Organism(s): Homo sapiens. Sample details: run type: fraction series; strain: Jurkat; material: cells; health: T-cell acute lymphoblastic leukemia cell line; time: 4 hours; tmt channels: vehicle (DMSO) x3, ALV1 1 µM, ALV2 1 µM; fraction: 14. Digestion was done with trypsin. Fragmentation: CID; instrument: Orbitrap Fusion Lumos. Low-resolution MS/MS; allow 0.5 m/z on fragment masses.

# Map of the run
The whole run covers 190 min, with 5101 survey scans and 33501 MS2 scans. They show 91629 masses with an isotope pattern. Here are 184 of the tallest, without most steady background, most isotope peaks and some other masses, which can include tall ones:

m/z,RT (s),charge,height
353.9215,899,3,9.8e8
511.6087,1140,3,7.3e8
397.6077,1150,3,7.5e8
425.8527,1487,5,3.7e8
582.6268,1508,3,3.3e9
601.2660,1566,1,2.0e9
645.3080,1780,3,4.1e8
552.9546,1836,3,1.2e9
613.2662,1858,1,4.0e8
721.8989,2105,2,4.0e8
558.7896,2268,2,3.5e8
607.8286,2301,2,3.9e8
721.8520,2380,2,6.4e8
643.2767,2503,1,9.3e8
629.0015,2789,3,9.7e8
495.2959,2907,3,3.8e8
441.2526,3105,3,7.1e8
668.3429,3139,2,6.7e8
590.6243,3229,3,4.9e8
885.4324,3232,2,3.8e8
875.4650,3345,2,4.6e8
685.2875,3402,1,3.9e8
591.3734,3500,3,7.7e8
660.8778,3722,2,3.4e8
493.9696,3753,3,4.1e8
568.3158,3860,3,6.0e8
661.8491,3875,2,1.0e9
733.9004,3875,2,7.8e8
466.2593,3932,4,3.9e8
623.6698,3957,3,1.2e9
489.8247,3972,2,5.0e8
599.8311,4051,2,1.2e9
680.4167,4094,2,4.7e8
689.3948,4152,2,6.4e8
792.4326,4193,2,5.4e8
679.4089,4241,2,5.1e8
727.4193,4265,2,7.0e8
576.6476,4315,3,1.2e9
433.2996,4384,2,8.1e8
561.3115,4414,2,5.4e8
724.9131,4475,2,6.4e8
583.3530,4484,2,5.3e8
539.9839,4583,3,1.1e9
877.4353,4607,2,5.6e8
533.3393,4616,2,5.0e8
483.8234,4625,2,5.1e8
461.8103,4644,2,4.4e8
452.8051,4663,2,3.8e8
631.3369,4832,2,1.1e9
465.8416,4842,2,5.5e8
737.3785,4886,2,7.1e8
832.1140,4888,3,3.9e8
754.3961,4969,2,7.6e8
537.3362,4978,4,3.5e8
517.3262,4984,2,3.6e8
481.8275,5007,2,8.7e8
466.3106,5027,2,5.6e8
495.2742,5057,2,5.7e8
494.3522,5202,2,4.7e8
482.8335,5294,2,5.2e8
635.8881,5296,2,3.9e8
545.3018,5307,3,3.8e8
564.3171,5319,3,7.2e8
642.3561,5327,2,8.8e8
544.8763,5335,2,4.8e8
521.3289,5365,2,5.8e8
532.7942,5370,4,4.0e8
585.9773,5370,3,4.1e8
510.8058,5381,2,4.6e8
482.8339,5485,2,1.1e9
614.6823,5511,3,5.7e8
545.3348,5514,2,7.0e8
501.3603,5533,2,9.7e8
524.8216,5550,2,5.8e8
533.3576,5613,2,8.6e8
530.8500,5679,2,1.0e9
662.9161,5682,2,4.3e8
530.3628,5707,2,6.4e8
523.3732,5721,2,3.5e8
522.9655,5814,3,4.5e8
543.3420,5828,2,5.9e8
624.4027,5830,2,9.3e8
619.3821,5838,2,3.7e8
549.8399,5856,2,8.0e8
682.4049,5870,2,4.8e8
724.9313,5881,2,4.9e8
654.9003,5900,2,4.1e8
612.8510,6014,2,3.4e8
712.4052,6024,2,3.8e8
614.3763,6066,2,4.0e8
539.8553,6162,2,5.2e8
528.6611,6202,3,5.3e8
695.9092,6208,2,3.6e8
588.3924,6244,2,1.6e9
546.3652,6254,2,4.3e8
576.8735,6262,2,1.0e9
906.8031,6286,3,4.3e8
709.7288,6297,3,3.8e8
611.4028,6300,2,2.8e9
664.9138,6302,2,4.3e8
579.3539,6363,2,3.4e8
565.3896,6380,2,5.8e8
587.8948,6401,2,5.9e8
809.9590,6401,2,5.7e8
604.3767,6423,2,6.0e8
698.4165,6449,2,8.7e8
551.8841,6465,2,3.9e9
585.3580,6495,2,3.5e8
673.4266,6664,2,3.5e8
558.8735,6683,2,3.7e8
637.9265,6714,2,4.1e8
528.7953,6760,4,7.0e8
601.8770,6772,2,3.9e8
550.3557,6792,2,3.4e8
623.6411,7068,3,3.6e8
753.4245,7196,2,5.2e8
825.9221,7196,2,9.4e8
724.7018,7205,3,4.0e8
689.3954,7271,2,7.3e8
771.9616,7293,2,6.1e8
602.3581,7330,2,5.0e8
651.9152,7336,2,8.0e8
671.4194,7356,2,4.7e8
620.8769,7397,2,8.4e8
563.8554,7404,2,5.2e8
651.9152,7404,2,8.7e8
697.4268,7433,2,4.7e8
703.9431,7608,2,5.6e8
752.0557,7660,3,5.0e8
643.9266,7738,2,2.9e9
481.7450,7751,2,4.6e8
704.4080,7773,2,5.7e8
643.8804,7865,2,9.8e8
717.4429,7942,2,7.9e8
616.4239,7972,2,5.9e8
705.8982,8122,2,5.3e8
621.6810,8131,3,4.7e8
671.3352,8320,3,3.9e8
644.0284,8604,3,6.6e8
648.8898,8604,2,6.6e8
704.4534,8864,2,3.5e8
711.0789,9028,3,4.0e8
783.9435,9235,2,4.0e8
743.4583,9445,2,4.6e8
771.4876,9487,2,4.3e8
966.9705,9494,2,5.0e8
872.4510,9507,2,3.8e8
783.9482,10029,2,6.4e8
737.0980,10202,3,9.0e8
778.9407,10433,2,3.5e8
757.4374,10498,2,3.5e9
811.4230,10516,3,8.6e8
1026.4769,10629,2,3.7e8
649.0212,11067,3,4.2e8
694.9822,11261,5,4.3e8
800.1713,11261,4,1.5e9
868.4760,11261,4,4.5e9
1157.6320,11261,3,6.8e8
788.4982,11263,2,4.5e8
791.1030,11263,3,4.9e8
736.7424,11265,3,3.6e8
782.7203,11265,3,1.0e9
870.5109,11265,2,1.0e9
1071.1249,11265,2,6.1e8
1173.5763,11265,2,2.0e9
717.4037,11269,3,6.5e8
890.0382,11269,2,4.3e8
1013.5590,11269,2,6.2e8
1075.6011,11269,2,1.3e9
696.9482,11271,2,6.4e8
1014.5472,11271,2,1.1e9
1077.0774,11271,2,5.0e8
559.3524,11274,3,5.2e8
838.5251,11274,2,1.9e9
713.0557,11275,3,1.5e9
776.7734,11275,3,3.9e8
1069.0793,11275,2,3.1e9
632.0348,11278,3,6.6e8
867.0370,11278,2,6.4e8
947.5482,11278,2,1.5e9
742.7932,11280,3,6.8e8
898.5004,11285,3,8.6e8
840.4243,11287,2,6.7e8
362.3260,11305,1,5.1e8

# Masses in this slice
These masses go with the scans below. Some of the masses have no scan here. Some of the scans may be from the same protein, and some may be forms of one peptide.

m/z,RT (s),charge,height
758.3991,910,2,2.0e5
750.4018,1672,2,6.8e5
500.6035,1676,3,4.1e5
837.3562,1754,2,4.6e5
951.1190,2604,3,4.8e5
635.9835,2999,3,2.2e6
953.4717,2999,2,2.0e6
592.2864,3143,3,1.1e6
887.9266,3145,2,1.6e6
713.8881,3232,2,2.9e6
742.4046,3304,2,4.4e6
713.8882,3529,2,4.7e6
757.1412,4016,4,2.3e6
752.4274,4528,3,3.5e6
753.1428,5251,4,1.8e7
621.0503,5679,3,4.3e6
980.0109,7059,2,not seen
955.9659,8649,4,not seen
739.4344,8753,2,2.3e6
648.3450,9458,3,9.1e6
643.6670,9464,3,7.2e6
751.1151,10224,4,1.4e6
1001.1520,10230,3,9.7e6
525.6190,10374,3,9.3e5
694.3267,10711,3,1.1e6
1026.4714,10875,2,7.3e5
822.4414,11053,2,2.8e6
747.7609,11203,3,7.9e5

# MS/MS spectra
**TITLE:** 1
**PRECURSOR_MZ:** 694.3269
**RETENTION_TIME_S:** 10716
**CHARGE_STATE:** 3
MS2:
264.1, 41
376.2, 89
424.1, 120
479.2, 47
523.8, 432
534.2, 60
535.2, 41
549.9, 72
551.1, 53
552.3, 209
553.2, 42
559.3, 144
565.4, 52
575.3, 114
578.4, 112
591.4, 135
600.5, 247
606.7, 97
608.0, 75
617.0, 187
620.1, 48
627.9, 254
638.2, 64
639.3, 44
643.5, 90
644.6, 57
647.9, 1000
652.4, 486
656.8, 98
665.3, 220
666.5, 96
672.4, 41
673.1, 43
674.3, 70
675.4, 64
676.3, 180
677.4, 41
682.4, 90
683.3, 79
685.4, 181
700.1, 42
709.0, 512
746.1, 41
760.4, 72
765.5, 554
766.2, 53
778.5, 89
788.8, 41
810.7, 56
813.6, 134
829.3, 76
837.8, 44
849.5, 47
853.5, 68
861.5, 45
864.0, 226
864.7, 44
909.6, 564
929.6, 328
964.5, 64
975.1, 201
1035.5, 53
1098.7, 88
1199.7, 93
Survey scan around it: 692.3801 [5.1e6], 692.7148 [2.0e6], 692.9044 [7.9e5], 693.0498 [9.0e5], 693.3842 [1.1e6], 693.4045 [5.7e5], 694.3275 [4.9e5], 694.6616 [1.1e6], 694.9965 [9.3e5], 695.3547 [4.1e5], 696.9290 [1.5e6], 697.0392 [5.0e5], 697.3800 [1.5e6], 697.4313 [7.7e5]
Annotation:
ion	m/z
y2	264.1
y3	424.1
y4	552.3
y5	665.3
y6	778.5
y7	849.5
y8	964.5
y9	1035.5
b4	600.5
b6	861.5
b8^2	523.8
b9^2	559.3
b10^2	617.0
b11^2	652.4
b12^2	709.0
b13^2	765.5
b15^2	909.6
b16^2	975.1
y4-H2O	534.2
b10-H2O^2	608.0
b11-H2O^2	643.5
y4 M+1	553.2
Suggested sequence: (+229.16)-GIEAC(+57.02)TNAADALLQC(+57.02)MN
Chance of being right: 0.99

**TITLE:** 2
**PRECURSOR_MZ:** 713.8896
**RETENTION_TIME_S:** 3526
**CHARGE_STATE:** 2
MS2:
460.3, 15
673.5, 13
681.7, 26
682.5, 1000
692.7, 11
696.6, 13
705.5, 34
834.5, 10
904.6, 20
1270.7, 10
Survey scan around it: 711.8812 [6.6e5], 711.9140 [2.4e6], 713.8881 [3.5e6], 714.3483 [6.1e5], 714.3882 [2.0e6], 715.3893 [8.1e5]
Annotation:
ion	m/z
b2	460.3
b6	904.6
Suggested sequence: (+229.16)-TEMEIAM(+15.99)K(+229.16)
Chance of being right: 0.65
Other contenders: (+229.16)-TEM(+15.99)EIAMK(+229.16) - 0.25
Positional isomers that this scan does not fully resolve.

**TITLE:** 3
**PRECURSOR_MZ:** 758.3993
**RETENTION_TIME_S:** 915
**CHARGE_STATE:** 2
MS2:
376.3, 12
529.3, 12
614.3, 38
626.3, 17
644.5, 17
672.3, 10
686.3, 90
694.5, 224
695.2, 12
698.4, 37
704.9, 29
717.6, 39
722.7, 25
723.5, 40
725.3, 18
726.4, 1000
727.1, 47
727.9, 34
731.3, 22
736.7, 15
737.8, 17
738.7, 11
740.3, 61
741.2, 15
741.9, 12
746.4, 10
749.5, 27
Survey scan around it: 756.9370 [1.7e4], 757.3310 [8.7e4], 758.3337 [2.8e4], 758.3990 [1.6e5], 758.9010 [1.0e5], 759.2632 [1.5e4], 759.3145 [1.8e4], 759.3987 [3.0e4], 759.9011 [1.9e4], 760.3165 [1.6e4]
Annotation:
ion	m/z
precursor-H2O^2	749.5
Suggested sequence: (+229.16)-TNQVM(+15.99)SSM(+15.99)K(+229.16)
Chance of being right: 0.90

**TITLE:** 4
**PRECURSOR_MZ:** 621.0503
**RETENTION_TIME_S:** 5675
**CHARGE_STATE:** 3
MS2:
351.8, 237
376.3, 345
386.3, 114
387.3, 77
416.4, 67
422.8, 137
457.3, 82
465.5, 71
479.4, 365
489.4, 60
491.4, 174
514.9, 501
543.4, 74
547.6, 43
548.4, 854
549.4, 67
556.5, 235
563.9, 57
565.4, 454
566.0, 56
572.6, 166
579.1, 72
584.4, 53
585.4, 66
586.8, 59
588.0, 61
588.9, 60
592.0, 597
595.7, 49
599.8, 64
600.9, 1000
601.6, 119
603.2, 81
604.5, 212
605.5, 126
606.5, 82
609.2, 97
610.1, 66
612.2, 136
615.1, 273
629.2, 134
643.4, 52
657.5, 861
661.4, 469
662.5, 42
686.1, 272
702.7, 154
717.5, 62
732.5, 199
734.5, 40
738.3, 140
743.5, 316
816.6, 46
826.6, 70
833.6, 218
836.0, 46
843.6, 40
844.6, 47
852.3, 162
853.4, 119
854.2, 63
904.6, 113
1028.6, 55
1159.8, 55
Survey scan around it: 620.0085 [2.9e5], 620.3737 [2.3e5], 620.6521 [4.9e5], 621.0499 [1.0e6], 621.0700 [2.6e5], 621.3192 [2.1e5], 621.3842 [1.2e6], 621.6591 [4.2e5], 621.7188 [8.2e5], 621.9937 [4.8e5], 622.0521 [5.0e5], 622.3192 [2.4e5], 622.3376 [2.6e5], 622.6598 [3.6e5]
Annotation:
ion	m/z
y1	376.3
y2	491.4
y3	548.4
y4	661.4
y5	732.5
y6	833.6
y7	904.6
y10	1159.8
b2^2	351.8
b4	844.6
b4^2	422.8
b5^2	479.4
b6	1028.6
b6^2	514.9
b7^2	565.4
b8^2	600.9
b9^2	657.5
b10^2	686.1
b11^2	743.5
y4-H2O	643.4
b4-H2O	826.6
b7-H2O^2	556.5
b8-H2O^2	592.0
b11-H2O^2	734.5
precursor-H2O^3	615.1
y3 M+1	549.4
y4 M+1	662.5
Suggested sequence: (+229.16)-K(+229.16)DAALATALGDK(+229.16)
Chance of being right: 0.99

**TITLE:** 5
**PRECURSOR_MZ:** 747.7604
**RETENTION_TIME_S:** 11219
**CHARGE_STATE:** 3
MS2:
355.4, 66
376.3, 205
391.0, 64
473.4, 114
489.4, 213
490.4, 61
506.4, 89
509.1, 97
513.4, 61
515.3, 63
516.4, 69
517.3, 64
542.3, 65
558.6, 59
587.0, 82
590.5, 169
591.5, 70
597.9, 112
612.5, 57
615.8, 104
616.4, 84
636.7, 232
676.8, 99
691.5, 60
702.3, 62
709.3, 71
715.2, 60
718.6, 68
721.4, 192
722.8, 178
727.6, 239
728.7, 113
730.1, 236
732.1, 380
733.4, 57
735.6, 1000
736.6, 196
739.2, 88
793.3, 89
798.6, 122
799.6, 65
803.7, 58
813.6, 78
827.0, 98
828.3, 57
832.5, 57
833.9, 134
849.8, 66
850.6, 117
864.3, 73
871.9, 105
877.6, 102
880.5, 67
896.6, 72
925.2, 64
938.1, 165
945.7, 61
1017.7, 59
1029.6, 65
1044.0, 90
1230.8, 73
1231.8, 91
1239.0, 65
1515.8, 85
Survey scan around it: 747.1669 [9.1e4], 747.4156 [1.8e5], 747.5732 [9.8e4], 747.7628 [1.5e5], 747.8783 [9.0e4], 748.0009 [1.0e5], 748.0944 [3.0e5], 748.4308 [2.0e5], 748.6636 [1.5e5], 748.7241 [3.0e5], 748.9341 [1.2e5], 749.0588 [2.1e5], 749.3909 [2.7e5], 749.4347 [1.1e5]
Annotation:
ion	m/z
y1	376.3
y2	489.4
y3	590.5
y4	727.6
y5	798.6
y7^2	506.4
b5	832.5
b6	945.7
b6^2	473.4
b7^2	509.1
b8^2	558.6
b9	1230.8
b9^2	615.8
b11^2	722.8
y6-NH3	880.5
y2 M+1	490.4
y3 M+1	591.5
y4 M+1	728.7
y5 M+1	799.6
Suggested sequence: (+229.16)-DTLSWLAVDNVAHTIK(+229.16)
Chance of being right: 0.99

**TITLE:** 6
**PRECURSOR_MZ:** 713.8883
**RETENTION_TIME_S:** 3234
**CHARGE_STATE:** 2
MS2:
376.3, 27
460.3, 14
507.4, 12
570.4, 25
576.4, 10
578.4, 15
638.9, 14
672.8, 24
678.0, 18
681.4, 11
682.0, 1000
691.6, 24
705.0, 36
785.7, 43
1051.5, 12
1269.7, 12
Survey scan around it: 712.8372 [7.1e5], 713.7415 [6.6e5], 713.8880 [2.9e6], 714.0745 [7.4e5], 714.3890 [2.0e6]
Annotation:
ion	m/z
y1	376.3
y2	507.4
y3	578.4
y4	691.6
b2	460.3
b7	1051.5
precursor-H2O^2	705.0
Suggested sequence: (+229.16)-TEM(+15.99)EIAMK(+229.16)
Chance of being right: 0.90

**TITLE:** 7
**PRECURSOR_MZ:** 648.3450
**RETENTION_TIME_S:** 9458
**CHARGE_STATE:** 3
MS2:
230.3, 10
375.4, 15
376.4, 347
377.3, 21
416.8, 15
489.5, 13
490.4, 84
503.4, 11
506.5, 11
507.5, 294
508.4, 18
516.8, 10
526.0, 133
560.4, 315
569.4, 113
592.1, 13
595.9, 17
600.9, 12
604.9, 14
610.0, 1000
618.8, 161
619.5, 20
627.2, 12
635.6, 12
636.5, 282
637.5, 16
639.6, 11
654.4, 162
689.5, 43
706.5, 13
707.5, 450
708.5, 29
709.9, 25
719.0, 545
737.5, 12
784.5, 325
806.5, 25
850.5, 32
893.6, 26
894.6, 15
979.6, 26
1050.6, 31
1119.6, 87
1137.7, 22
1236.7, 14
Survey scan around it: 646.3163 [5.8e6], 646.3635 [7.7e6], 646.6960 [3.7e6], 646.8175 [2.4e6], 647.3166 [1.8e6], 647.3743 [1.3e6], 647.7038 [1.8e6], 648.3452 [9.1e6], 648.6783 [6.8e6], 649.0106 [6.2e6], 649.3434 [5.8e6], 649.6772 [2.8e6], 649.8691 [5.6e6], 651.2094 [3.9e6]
Annotation:
ion	m/z
y1	376.4
y2	507.5
y3	636.5
y4	707.5
y5	806.5
y6	893.6
b6	850.5
b7	979.6
b8	1050.6
b8^2	526.0
b9	1137.7
b9^2	569.4
b10	1236.7
b10^2	618.8
b11^2	654.4
b12^2	719.0
b13^2	784.5
y4-H2O	689.5
b9-H2O	1119.6
b9-H2O^2	560.4
b10-H2O^2	610.0
b12-H2O^2	709.9
b7^2 or y2-NH3	490.4
y1 M+1	377.3
y2 M+1	508.4
y3 M+1	637.5
y4 M+1	708.5
y6 M+1	894.6
Suggested sequence: (+229.16)-ASDFSLEASVAEMK(+229.16)
Chance of being right: 0.99

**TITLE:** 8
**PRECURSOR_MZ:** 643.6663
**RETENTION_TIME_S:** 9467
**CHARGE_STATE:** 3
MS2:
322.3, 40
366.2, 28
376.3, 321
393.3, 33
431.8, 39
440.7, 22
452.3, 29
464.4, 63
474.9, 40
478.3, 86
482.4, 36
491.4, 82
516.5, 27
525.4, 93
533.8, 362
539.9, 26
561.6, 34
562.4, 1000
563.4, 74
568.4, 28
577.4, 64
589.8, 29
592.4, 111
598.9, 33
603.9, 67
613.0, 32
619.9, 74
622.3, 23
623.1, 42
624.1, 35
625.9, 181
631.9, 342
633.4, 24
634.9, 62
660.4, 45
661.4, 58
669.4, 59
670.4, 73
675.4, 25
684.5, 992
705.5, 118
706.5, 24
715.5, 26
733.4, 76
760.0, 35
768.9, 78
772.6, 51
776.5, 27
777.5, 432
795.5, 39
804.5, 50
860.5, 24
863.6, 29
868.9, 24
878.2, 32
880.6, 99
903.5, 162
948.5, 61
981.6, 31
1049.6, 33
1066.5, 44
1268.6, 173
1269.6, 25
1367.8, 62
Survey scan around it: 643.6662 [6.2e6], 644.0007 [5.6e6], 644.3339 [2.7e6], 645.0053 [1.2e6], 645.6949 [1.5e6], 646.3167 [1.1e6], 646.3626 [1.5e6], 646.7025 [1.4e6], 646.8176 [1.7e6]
Annotation:
ion	m/z
y1	376.3
y2	562.4
y3	661.4
y4	776.5
y5	863.6
b5	772.6
b6	903.5
b6^2	452.3
b7	1066.5
b7^2	533.8
b8^2	577.4
b9	1268.6
b10	1367.8
b10^2	684.5
b11^2	777.5
b9-H2O^2	625.9
b10-H2O^2	675.4
y2 M+1	563.4
b9 M+1	1269.6
Suggested sequence: (+229.16)-QGLDEMYSDVWK(+229.16)
Chance of being right: 0.99

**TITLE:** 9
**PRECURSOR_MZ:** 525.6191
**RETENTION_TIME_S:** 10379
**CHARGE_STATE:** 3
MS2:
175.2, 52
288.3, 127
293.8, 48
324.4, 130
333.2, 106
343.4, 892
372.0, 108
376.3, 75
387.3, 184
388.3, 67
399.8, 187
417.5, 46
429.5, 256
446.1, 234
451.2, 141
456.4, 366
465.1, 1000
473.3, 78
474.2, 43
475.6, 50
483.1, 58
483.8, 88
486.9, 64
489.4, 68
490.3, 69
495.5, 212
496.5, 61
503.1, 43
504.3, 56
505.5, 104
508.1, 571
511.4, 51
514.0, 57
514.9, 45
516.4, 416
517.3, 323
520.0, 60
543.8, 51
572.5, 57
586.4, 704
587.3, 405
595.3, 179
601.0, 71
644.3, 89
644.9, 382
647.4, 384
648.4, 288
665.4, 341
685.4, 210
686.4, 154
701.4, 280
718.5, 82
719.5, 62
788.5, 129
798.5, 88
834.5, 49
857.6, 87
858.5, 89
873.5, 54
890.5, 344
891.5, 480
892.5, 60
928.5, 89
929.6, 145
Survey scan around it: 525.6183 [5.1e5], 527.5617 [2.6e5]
Annotation:
ion	m/z
y1	175.2
y2	288.3
y3	387.3
y4	516.4
y5	647.4
y5^2	324.4
y6	718.5
y7^2	417.5
y8	890.5
y8^2	446.1
y9^2	495.5
b2	473.3
b3	586.4
b4	685.4
b4^2	343.4
b5^2	372.0
b6	857.6
b6^2	429.5
b7	928.5
b7^2	465.1
b10^2	644.3
y8-NH3	873.5
y3 M+1	388.3
Suggested sequence: (+229.16)-ENIVGDAMEVLR
Chance of being right: 0.99

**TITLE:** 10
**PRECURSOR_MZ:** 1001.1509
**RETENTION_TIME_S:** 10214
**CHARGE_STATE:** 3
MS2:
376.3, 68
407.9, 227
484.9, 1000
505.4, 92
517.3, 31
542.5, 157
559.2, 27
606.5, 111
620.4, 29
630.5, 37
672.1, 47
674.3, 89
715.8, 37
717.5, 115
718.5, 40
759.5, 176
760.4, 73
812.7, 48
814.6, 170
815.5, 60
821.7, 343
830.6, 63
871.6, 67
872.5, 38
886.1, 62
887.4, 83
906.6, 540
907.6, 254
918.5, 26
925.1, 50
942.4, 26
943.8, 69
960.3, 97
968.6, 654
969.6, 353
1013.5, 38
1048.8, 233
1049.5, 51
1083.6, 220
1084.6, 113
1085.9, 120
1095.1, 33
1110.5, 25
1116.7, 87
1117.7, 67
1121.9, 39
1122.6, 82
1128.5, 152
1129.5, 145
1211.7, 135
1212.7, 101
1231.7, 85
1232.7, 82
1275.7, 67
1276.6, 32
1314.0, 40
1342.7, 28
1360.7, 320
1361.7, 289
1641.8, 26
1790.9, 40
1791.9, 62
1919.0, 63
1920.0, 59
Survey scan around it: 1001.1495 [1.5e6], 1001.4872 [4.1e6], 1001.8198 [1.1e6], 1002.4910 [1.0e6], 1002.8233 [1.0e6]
Annotation:
ion	m/z
y1	376.3
y2	505.4
y3	620.4
y4	717.5
y5	814.6
y5^2	407.9
y6	871.6
y7	968.6
y7^2	484.9
y8	1083.6
y8^2	542.5
y10	1211.7
y10^2	606.5
y14^2	821.7
y15^2	886.1
y16^2	943.8
y18^2	1048.8
y19^2	1121.9
b3	517.3
b4	630.5
b5	759.5
b6	906.6
b8	1116.7
b9	1231.7
b10	1360.7
b13^2	830.6
b14	1790.9
b16	1919.0
b16^2	960.3
y4 M+1	718.5
b5 M+1	760.4
y5 M+1	815.5
y6 M+1	872.5
b6 M+1	907.6
y7 M+1	969.6
y8 M+1	1084.6
b8 M+1	1117.7
y10 M+1	1212.7
b9 M+1	1232.7
b10 M+1	1361.7
b16 M+1	1920.0
Suggested sequence: (+229.16)-SAELEFPLDEPDSMGADPGPPDEK(+229.16)
Chance of being right: 0.99

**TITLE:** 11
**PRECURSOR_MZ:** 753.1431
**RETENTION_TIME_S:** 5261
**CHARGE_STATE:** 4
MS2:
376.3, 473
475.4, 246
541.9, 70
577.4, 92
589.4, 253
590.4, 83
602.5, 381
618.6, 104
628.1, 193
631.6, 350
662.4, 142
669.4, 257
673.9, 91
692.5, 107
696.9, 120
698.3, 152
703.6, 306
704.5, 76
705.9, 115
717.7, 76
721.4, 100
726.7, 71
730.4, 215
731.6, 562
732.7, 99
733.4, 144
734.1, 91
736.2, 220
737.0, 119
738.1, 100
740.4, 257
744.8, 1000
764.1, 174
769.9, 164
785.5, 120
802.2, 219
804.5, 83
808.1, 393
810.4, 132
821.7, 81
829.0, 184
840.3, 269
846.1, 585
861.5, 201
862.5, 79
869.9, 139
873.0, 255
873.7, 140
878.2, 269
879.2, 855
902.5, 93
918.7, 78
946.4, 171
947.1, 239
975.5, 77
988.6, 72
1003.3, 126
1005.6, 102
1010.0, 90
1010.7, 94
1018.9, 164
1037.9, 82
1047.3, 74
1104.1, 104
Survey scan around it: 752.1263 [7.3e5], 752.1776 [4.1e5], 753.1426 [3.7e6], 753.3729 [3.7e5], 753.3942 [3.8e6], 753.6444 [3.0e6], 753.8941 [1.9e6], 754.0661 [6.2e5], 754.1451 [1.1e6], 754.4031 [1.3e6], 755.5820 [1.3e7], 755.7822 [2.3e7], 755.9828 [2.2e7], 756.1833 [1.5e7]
Annotation:
ion	m/z
y1	376.3
y2	475.4
y3	589.4
y4	703.6
y5	804.5
y6	918.7
y7	1005.6
y15^2	975.5
y16^2	1018.9
b4	733.4
b5	861.5
b12^2	821.7
b13^2	878.2
b14^2	946.4
b14^3	631.6
b15^2	1003.3
b19^3	808.1
b20^3	846.1
b21^3	879.2
y7-NH3	988.6
y3 M+1	590.4
y4 M+1	704.5
b5 M+1	862.5
Suggested sequence: (+229.16)-EQMDQISESNHLIHLSNTNNVK(+229.16)
Chance of being right: 0.99

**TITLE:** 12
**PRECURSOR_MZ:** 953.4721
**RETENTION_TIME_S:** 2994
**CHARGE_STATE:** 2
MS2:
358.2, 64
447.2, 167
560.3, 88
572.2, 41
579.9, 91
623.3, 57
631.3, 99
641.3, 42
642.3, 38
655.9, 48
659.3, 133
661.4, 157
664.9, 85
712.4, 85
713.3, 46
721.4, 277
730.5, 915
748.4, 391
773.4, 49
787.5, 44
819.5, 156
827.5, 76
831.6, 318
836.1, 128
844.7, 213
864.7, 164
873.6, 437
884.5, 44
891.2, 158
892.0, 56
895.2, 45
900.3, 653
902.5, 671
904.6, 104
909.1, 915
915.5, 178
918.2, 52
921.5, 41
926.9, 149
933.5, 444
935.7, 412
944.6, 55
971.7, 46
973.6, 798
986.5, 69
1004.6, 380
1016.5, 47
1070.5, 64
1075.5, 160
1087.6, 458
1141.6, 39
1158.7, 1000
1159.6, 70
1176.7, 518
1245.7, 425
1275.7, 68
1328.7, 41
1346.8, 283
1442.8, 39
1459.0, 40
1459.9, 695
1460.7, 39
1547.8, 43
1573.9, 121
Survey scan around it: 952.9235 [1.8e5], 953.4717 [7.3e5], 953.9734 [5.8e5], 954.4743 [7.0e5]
Annotation:
ion	m/z
y5	447.2
y6	560.3
y7	661.4
y8	748.4
y9	819.5
y10	933.5
y11	1004.6
y12	1075.5
y13	1176.7
y14	1275.7
y17	1547.8
b4	631.3
b5	730.5
b6	831.6
b7	902.5
b8	973.6
b9	1087.6
b10	1158.7
b11	1245.7
b12	1346.8
b13	1459.9
b14	1573.9
y10-H2O	915.5
y11-H2O	986.5
b5-H2O	712.4
b7-H2O	884.5
b9-NH3	1070.5
b10-NH3	1141.6
b12-H2O	1328.7
b13-NH3	1442.8
precursor-H2O^2	944.6
b13 M+1	1460.7
Suggested sequence: (+229.16)-ENGTVTAANASTLNDGAA
Chance of being right: 0.99

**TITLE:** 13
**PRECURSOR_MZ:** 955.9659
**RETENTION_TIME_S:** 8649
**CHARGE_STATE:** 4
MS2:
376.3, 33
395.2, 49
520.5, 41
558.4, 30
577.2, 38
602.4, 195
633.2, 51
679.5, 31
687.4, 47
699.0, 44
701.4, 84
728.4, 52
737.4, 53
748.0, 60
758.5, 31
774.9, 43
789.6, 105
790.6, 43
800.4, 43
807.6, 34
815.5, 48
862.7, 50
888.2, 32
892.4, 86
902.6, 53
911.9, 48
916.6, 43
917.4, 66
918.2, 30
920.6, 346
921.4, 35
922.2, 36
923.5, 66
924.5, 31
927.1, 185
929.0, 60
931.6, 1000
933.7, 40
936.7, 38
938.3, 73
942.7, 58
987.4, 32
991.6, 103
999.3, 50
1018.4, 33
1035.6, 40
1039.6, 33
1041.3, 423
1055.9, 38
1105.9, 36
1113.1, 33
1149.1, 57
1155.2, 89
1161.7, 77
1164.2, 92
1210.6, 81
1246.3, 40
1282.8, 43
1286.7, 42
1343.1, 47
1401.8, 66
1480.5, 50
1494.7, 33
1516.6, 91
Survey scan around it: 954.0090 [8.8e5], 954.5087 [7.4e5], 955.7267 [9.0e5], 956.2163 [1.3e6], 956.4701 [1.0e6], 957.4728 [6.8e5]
Annotation:
ion	m/z
y1	376.3
y3	602.4
y11	1494.7
y16^2	991.6
y20^2	1210.6
b3	558.4
b5	758.5
b7	916.6
b11	1401.8
b11^2	701.4
b15^2	920.6
b20^2	1164.2
y5-H3PO4	728.4
y6-H3PO4	815.5
y8-H3PO4	1039.6
y8-H3PO4^2	520.5
y11-H3PO4^2	699.0
y19-H3PO4^2	1113.1
y20-H3PO4^2	1161.7
b13-H2O^2	789.6
b20-H2O^2	1155.2
b28-H3PO4^3	1041.3
precursor-H3PO4^4	931.6
Suggested sequence: (+229.16)-NVDSLSAPHNHPPEDPFGSVPFISHSGS(+79.97)PEK(+229.16)
Chance of being right: 0.85
Other contenders: (+229.16)-NVDSLSAPHNHPPEDPFGSVPFISHS(+79.97)GSPEK(+229.16) - 0.05
Positional isomers that this scan does not fully resolve.

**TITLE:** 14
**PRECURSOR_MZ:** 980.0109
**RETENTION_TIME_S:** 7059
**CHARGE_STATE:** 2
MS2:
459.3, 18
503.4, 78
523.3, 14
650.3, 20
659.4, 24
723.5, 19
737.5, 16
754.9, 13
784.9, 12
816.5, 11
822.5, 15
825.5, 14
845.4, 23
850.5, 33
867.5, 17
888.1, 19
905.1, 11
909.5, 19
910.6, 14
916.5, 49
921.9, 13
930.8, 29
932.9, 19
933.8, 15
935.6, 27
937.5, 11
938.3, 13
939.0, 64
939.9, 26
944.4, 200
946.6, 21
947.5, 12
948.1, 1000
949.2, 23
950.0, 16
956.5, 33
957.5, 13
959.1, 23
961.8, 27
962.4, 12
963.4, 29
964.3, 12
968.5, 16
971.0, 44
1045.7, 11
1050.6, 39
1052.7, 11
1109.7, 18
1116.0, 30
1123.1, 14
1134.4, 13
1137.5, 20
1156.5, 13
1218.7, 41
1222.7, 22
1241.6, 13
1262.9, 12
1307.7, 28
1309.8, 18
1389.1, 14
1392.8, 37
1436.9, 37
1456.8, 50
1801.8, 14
Compared with scan 7, the neutral mass is about 15.99 Da heavier. Recurring here: that scan's b6, b8 and b9. Moved by the same mass: that scan's y4 to 723.5, y6 to 909.5.
Annotation:
ion	m/z
y4	723.5
y6	909.5
y9	1222.7
y11	1456.8
b3	503.4
b4	650.3
b6	850.5
b8	1050.6
b9	1137.5
b11	1307.7
b12	1436.9
b10-H2O	1218.7
precursor-H2O^2	971.0
Suggested sequence: (+229.16)-ASDFSLEASVAEM(+15.99)K(+229.16)
Chance of being right: 0.99

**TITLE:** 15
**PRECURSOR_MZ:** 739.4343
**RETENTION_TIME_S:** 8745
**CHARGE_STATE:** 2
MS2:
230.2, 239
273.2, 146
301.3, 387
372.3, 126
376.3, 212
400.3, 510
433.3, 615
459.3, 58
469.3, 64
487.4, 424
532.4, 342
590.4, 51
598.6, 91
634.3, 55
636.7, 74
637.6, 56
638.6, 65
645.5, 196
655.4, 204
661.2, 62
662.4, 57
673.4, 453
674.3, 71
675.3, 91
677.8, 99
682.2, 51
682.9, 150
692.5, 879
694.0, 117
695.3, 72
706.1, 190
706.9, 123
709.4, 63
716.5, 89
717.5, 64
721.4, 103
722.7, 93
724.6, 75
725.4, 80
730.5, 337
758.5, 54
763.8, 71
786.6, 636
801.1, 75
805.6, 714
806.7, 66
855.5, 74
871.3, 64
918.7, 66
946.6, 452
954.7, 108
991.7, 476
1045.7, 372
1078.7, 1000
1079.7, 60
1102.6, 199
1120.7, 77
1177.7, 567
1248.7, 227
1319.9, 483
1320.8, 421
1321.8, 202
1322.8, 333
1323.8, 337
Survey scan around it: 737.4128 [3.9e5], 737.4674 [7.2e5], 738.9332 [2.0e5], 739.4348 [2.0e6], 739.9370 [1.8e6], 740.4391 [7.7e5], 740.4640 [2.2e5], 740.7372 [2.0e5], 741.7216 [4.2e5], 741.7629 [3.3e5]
Annotation:
ion	m/z
y1	376.3
y2	433.3
y3	532.4
y4	692.5
y5	805.6
y6	991.7
y7	1078.7
y8	1177.7
b1	301.3
b2	400.3
b3	487.4
b4	673.4
b5	786.6
b6	946.6
b7	1045.7
b8	1102.6
b3-H2O	469.3
b4-H2O	655.4
a1	273.2
a2	372.3
a3	459.3
a4	645.5
a5	758.5
a6	918.7
precursor-H2O^2	730.5
b4 M+1	674.3
y5 M+1	806.7
y7 M+1	1079.7
Suggested sequence: (+229.16)-AVSWLC(+57.02)VGK(+229.16)
Chance of being right: 0.99

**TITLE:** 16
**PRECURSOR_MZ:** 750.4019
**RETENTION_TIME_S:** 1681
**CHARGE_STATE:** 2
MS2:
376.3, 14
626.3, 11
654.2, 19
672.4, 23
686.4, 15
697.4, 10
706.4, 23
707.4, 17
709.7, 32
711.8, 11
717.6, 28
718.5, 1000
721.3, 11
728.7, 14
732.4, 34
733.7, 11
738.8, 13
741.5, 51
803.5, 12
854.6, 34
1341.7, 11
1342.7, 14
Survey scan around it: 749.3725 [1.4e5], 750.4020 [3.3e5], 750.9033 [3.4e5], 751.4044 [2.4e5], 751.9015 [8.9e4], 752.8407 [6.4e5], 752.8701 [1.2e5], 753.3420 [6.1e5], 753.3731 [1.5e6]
Annotation:
ion	m/z
y1	376.3
b4	672.4
b5	803.5
precursor-H2O^2	741.5
Suggested sequence: (+229.16)-TNQVMSSM(+15.99)K(+229.16)
Chance of being right: 0.90

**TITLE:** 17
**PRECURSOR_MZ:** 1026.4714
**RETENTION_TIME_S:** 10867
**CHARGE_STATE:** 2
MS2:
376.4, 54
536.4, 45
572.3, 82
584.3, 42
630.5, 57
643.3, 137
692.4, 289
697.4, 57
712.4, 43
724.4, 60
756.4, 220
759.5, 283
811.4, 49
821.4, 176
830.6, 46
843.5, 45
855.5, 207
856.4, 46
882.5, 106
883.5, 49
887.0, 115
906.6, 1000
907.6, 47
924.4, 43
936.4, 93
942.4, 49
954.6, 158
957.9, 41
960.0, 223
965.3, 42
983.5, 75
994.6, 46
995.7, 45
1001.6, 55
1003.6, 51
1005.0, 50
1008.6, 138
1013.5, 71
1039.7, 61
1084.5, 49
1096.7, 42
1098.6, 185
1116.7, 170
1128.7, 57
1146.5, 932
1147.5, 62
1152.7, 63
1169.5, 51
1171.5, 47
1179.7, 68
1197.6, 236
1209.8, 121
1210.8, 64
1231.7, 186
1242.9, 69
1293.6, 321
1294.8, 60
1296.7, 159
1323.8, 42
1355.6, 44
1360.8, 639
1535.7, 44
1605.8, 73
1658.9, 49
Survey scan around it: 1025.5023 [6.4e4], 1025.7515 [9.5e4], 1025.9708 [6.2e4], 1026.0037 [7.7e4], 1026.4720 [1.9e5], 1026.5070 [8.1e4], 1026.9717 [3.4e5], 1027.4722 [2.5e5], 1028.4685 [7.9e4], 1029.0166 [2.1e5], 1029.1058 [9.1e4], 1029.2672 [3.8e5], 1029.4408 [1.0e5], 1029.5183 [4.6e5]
Against scan 10, this peptide measures about 949.50 Da lighter. Shared peaks include scan 10's b4, b5, b6, b8, b9 and b10.
Annotation:
ion	m/z
y7	692.4
y8	821.4
y9	936.4
y11	1146.5
y12	1293.6
y14	1535.7
b4	630.5
b5	759.5
b6	906.6
b7	1003.6
b8	1116.7
b9	1231.7
b10	1360.8
y11-H2O	1128.7
b8-H2O	1098.6
b6 M+1	907.6
y11 M+1	1147.5
Suggested sequence: (+229.16)-SAELEFPLDEPDSMGAD
Chance of being right: 0.99

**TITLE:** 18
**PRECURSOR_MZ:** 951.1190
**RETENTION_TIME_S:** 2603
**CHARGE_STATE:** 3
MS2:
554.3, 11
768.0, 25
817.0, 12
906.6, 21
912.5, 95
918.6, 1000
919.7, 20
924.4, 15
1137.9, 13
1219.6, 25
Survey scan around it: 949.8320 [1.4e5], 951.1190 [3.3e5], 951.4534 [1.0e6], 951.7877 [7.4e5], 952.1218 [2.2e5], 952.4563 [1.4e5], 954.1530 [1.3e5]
Annotation:
ion	m/z
b11	1219.6
b8-H2O or y15-H3PO4^2	912.5
precursor-H3PO4^3	918.6
Suggested sequence: (+229.16)-TGGPAYGPSSDVS(+79.97)TASETESEK(+229.16)R
Chance of being right: 0.20
Other contenders: (+229.16)-TGGPAYGPSSDVSTAS(+79.97)ETESEK(+229.16)R - 0.20; (+229.16)-TGGPAYGPSSDVSTASETES(+79.97)EK(+229.16)R - 0.10; (+229.16)-TGGPAYGPSSDVST(+79.97)ASETESEK(+229.16)R - 0.05; anything else - 0.45
Positional isomers that this scan does not fully resolve.

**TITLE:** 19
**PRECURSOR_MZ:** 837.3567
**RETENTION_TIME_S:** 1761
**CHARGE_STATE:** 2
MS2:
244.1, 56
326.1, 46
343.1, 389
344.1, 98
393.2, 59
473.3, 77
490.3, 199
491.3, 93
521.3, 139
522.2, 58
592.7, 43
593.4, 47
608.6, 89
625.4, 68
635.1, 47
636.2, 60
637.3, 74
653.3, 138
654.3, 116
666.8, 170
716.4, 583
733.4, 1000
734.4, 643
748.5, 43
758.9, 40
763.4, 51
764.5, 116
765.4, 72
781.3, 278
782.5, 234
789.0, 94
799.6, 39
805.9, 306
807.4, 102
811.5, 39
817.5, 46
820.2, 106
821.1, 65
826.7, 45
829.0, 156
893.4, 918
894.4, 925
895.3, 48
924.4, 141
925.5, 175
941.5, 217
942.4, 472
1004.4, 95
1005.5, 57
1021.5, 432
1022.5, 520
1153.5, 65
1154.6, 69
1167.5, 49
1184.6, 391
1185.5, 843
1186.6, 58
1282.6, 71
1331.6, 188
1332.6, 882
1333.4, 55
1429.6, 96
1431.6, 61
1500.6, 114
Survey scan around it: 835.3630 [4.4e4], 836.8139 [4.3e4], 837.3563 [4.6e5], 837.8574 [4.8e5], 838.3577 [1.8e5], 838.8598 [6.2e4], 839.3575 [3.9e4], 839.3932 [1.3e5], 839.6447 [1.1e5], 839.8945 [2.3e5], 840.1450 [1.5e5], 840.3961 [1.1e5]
Annotation:
ion	m/z
y3	393.2
y4	521.3
y6	733.4
y7	893.4
y8	1021.5
y9	1184.6
y9^2	592.7
y10	1331.6
y10^2	666.8
b2	244.1
b3	343.1
b4	490.3
b5	653.3
b6	781.3
b7	941.5
b9	1153.5
y9-NH3	1167.5
b3-NH3	326.1
b4-NH3	473.3
b6-H2O	763.4
b6-NH3	764.5
b7-NH3	924.4
a5	625.4
y4 M+1	522.2
b6-NH3 M+1	765.4
Suggested sequence: NEVFYQC(+57.02)PDQM(+15.99)AR
Chance of being right: 0.99

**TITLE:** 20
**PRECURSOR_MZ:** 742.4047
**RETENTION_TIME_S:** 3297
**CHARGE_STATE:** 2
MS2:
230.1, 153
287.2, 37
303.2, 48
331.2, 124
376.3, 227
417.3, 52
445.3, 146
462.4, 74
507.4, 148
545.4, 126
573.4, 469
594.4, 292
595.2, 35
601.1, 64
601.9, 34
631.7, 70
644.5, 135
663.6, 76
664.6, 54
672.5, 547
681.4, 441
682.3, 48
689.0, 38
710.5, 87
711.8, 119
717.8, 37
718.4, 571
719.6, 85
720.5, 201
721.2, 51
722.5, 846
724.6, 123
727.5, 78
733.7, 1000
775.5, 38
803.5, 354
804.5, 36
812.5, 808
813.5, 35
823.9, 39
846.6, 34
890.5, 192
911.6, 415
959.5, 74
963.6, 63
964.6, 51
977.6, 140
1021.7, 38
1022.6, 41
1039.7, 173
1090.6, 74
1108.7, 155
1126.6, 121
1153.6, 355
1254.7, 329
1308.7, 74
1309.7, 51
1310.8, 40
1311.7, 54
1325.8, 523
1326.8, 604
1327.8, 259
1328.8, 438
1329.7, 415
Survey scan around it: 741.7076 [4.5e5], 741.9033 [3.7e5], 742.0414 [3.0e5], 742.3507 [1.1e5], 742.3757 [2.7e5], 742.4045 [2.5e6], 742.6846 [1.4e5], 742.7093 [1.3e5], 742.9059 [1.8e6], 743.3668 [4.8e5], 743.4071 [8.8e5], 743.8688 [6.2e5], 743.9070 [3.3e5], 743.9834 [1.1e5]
Against scan 16, the neutral mass is about 15.99 Da lighter. Recurring here: that scan's b4, b5 and y1.
Annotation:
ion	m/z
y1	376.3
y2	507.4
y3	594.4
y4	681.4
y5	812.5
y6	911.6
y7	1039.7
y8	1153.6
b1	331.2
b2	445.3
b3	573.4
b4	672.5
b5	803.5
b6	890.5
b7	977.6
b8	1108.7
y4-H2O	663.6
y7-H2O	1021.7
y7-NH3	1022.6
b7-H2O	959.5
b8-H2O	1090.6
a1	303.2
a2	417.3
a3	545.4
a4	644.5
a5	775.5
precursor-H2O^2	733.7
y4 M+1	682.3
b5 M+1	804.5
y5 M+1	813.5
Suggested sequence: (+229.16)-TNQVMSSMK(+229.16)
Chance of being right: 0.99

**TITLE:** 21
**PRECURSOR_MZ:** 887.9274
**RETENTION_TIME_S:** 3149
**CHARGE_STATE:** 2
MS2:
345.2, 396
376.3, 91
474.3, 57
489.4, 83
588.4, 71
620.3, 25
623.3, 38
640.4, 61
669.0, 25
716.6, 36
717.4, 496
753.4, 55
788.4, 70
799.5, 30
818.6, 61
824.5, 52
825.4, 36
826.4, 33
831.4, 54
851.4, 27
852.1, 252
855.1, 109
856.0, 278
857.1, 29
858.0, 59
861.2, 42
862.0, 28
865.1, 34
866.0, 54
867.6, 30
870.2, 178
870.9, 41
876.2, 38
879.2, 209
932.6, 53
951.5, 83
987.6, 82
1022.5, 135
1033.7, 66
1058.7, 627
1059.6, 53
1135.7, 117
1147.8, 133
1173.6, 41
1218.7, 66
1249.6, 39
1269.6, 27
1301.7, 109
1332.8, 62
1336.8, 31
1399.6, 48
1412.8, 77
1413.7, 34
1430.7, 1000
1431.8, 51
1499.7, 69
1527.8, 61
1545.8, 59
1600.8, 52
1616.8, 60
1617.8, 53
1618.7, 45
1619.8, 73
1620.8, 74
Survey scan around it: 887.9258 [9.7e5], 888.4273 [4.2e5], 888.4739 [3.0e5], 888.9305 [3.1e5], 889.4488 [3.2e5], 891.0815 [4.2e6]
Annotation:
ion	m/z
y5	640.4
y6	753.4
y7	824.5
y8	987.6
y9	1058.7
y10	1173.6
y11	1301.7
y12	1430.7
b1	345.2
b2	474.3
b4	717.4
b5	788.4
b6	951.5
b7	1022.5
b8	1135.7
b9	1249.6
b10	1336.8
b11	1499.7
b12	1600.8
y5-NH3	623.3
y12-H2O	1412.8
precursor-H2O^2	879.2
y7 M+1	825.4
y9 M+1	1059.6
y12 M+1	1431.8
Suggested sequence: (+229.16)-N(+0.98)EQDAYAINSYTR
Chance of being right: 0.99

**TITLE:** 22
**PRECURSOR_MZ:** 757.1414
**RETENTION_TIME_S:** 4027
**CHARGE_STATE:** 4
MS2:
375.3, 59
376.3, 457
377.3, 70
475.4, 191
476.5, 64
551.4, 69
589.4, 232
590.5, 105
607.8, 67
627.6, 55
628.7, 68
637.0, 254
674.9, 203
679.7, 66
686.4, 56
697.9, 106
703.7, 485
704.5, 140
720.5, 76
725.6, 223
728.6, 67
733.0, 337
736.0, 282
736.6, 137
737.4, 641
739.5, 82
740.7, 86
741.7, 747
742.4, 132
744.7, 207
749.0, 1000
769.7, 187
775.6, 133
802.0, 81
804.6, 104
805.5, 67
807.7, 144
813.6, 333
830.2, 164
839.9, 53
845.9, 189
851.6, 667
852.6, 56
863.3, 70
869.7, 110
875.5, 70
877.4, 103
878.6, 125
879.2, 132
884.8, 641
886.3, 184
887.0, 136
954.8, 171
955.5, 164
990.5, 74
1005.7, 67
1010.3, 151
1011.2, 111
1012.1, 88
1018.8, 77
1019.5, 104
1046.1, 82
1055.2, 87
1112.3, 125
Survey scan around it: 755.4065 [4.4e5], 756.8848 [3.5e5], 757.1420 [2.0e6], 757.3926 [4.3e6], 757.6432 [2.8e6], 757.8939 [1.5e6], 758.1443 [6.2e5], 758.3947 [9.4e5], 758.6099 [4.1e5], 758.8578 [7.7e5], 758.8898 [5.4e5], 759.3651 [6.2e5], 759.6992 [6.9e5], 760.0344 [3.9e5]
Against scan 11, this peptide measures about 15.99 Da heavier. The peaks in common include that scan's y1, y2, y3, y5, y7 and y16^2. Shifted by that mass, divided by the ion's charge: that scan's b5 to 877.4, b13^2 to 886.3, b14^2 to 954.8, b14^3 to 637.0.
Annotation:
ion	m/z
y1	376.3
y2	475.4
y3	589.4
y5	804.6
y7	1005.7
y11^2	741.7
y16^2	1018.8
b5	877.4
b6	990.5
b13^2	886.3
b14^2	954.8
b14^3	637.0
y4-NH3	686.4
y1 M+1	377.3
y2 M+1	476.5
y3 M+1	590.5
y5 M+1	805.5
Suggested sequence: (+229.16)-EQM(+15.99)DQISESNHLIHLSNTNNVK(+229.16)
Chance of being right: 0.99

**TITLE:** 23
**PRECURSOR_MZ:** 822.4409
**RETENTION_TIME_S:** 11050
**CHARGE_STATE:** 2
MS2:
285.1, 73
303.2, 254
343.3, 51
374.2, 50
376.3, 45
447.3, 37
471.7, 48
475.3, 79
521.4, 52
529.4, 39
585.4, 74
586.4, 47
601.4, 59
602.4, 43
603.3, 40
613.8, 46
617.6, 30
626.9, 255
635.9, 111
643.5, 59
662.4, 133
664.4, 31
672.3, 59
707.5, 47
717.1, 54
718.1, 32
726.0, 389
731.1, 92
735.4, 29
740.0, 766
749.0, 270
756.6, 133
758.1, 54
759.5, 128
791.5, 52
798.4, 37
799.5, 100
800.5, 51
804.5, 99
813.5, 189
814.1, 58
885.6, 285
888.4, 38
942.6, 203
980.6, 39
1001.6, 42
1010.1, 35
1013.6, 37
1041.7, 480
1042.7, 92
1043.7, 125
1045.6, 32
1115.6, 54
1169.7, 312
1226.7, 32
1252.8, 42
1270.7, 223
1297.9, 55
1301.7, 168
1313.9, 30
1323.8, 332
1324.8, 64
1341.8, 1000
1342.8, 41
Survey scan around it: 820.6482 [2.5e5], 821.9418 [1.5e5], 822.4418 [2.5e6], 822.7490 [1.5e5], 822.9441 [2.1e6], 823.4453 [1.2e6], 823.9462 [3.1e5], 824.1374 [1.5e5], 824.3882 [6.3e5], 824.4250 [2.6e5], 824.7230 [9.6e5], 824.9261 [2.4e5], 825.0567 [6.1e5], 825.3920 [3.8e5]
Annotation:
ion	m/z
y2	303.2
y3	374.2
y4	475.3
y5	603.3
y7	759.5
y8	888.4
y9	1001.6
y10	1115.6
y11	1301.7
b1	343.3
b2	529.4
b3	643.5
b4	756.6
b5	885.6
b6	942.6
b7	1041.7
b8	1169.7
b9	1270.7
b10	1341.8
b11^2	740.0
y2-H2O	285.1
y5-H2O	585.4
b9-H2O	1252.8
b10-H2O	1323.8
b11-H2O^2	731.1
a7	1013.6
a10	1313.9
precursor-H2O^2	813.5
b7 M+1	1042.7
b10 M+1	1342.8
Suggested sequence: (+229.16)-IWNLEGVQTAHF
Chance of being right: 0.99

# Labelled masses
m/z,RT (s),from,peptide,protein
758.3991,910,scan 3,(+229.16)-TNQVM(+15.99)SSM(+15.99)K(+229.16),RUFY1
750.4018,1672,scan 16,(+229.16)-TNQVMSSM(+15.99)K(+229.16),RUFY1
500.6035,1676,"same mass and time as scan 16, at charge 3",(+229.16)-TNQVMSSM(+15.99)K(+229.16),RUFY1
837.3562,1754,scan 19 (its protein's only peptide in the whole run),NEVFYQC(+57.02)PDQM(+15.99)AR,FBXO3 (rests on one peptide)
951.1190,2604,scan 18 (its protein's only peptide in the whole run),(+229.16)-TGGPAYGPSSDVS(+79.97)TASETESEK(+229.16)R (only a guess),"FXR2, if the peptide is right (rests on one peptide)"
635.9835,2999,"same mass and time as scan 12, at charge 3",(+229.16)-ENGTVTAANASTLNDGAA,ACAT1
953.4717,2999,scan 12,(+229.16)-ENGTVTAANASTLNDGAA,ACAT1
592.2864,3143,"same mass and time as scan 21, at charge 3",(+229.16)-N(+0.98)EQDAYAINSYTR,ACAT1
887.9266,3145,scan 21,(+229.16)-N(+0.98)EQDAYAINSYTR,ACAT1
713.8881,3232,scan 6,(+229.16)-TEM(+15.99)EIAMK(+229.16),RUFY1
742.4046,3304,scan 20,(+229.16)-TNQVMSSMK(+229.16),RUFY1
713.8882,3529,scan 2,(+229.16)-TEMEIAM(+15.99)K(+229.16) (site uncertain),RUFY1
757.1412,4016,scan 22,(+229.16)-EQM(+15.99)DQISESNHLIHLSNTNNVK(+229.16),EXOC1
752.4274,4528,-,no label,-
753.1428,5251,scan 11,(+229.16)-EQMDQISESNHLIHLSNTNNVK(+229.16),EXOC1
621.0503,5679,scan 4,(+229.16)-K(+229.16)DAALATALGDK(+229.16),LMNB1
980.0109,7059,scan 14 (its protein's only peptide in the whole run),(+229.16)-ASDFSLEASVAEM(+15.99)K(+229.16),DSN1 (rests on one peptide)
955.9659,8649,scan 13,(+229.16)-NVDSLSAPHNHPPEDPFGSVPFISHSGS(+79.97)PEK(+229.16) (site uncertain),BMP2K
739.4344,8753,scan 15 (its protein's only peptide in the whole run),(+229.16)-AVSWLC(+57.02)VGK(+229.16),CENPI (rests on one peptide)
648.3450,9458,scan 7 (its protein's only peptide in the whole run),(+229.16)-ASDFSLEASVAEMK(+229.16),DSN1 (rests on one peptide)
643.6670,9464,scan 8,(+229.16)-QGLDEMYSDVWK(+229.16),RUFY1
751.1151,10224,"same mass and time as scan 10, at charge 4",(+229.16)-SAELEFPLDEPDSMGADPGPPDEK(+229.16),DGCR8
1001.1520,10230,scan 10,(+229.16)-SAELEFPLDEPDSMGADPGPPDEK(+229.16),DGCR8
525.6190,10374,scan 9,(+229.16)-ENIVGDAMEVLR,HERC4
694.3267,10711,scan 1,(+229.16)-GIEAC(+57.02)TNAADALLQC(+57.02)MN,EXOC1
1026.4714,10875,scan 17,(+229.16)-SAELEFPLDEPDSMGAD,DGCR8
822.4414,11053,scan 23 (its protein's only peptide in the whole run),(+229.16)-IWNLEGVQTAHF,NUP37 (rests on one peptide)
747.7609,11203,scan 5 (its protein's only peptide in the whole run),(+229.16)-DTLSWLAVDNVAHTIK(+229.16),MR1 (rests on one peptide)

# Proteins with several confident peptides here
- Scans 1, 11 and 22: 2 peptides of Exocyst complex component 1 (EXOC1, Q9NV70). These scans cover residues 247-268 and 300-316 of its 894 residues.
- Scans 2, 3, 6, 8, 16 and 20: 3 peptides of RUN and FYVE domain-containing protein 1 (RUFY1, Q96T51). These scans cover residues 394-405, 429-436 and 491-499 of its 708 residues.
- Scans 10 and 17: 2 peptides of Microprocessor complex subunit DGCR8 (DGCR8, Q8WYQ5). These scans cover residues 385-408 of its 773 residues.
- Scans 12 and 21: 2 peptides of Acetyl-CoA acetyltransferase, mitochondrial (ACAT1, P24752). These scans cover residues 209-221 and 274-291 of its 427 residues.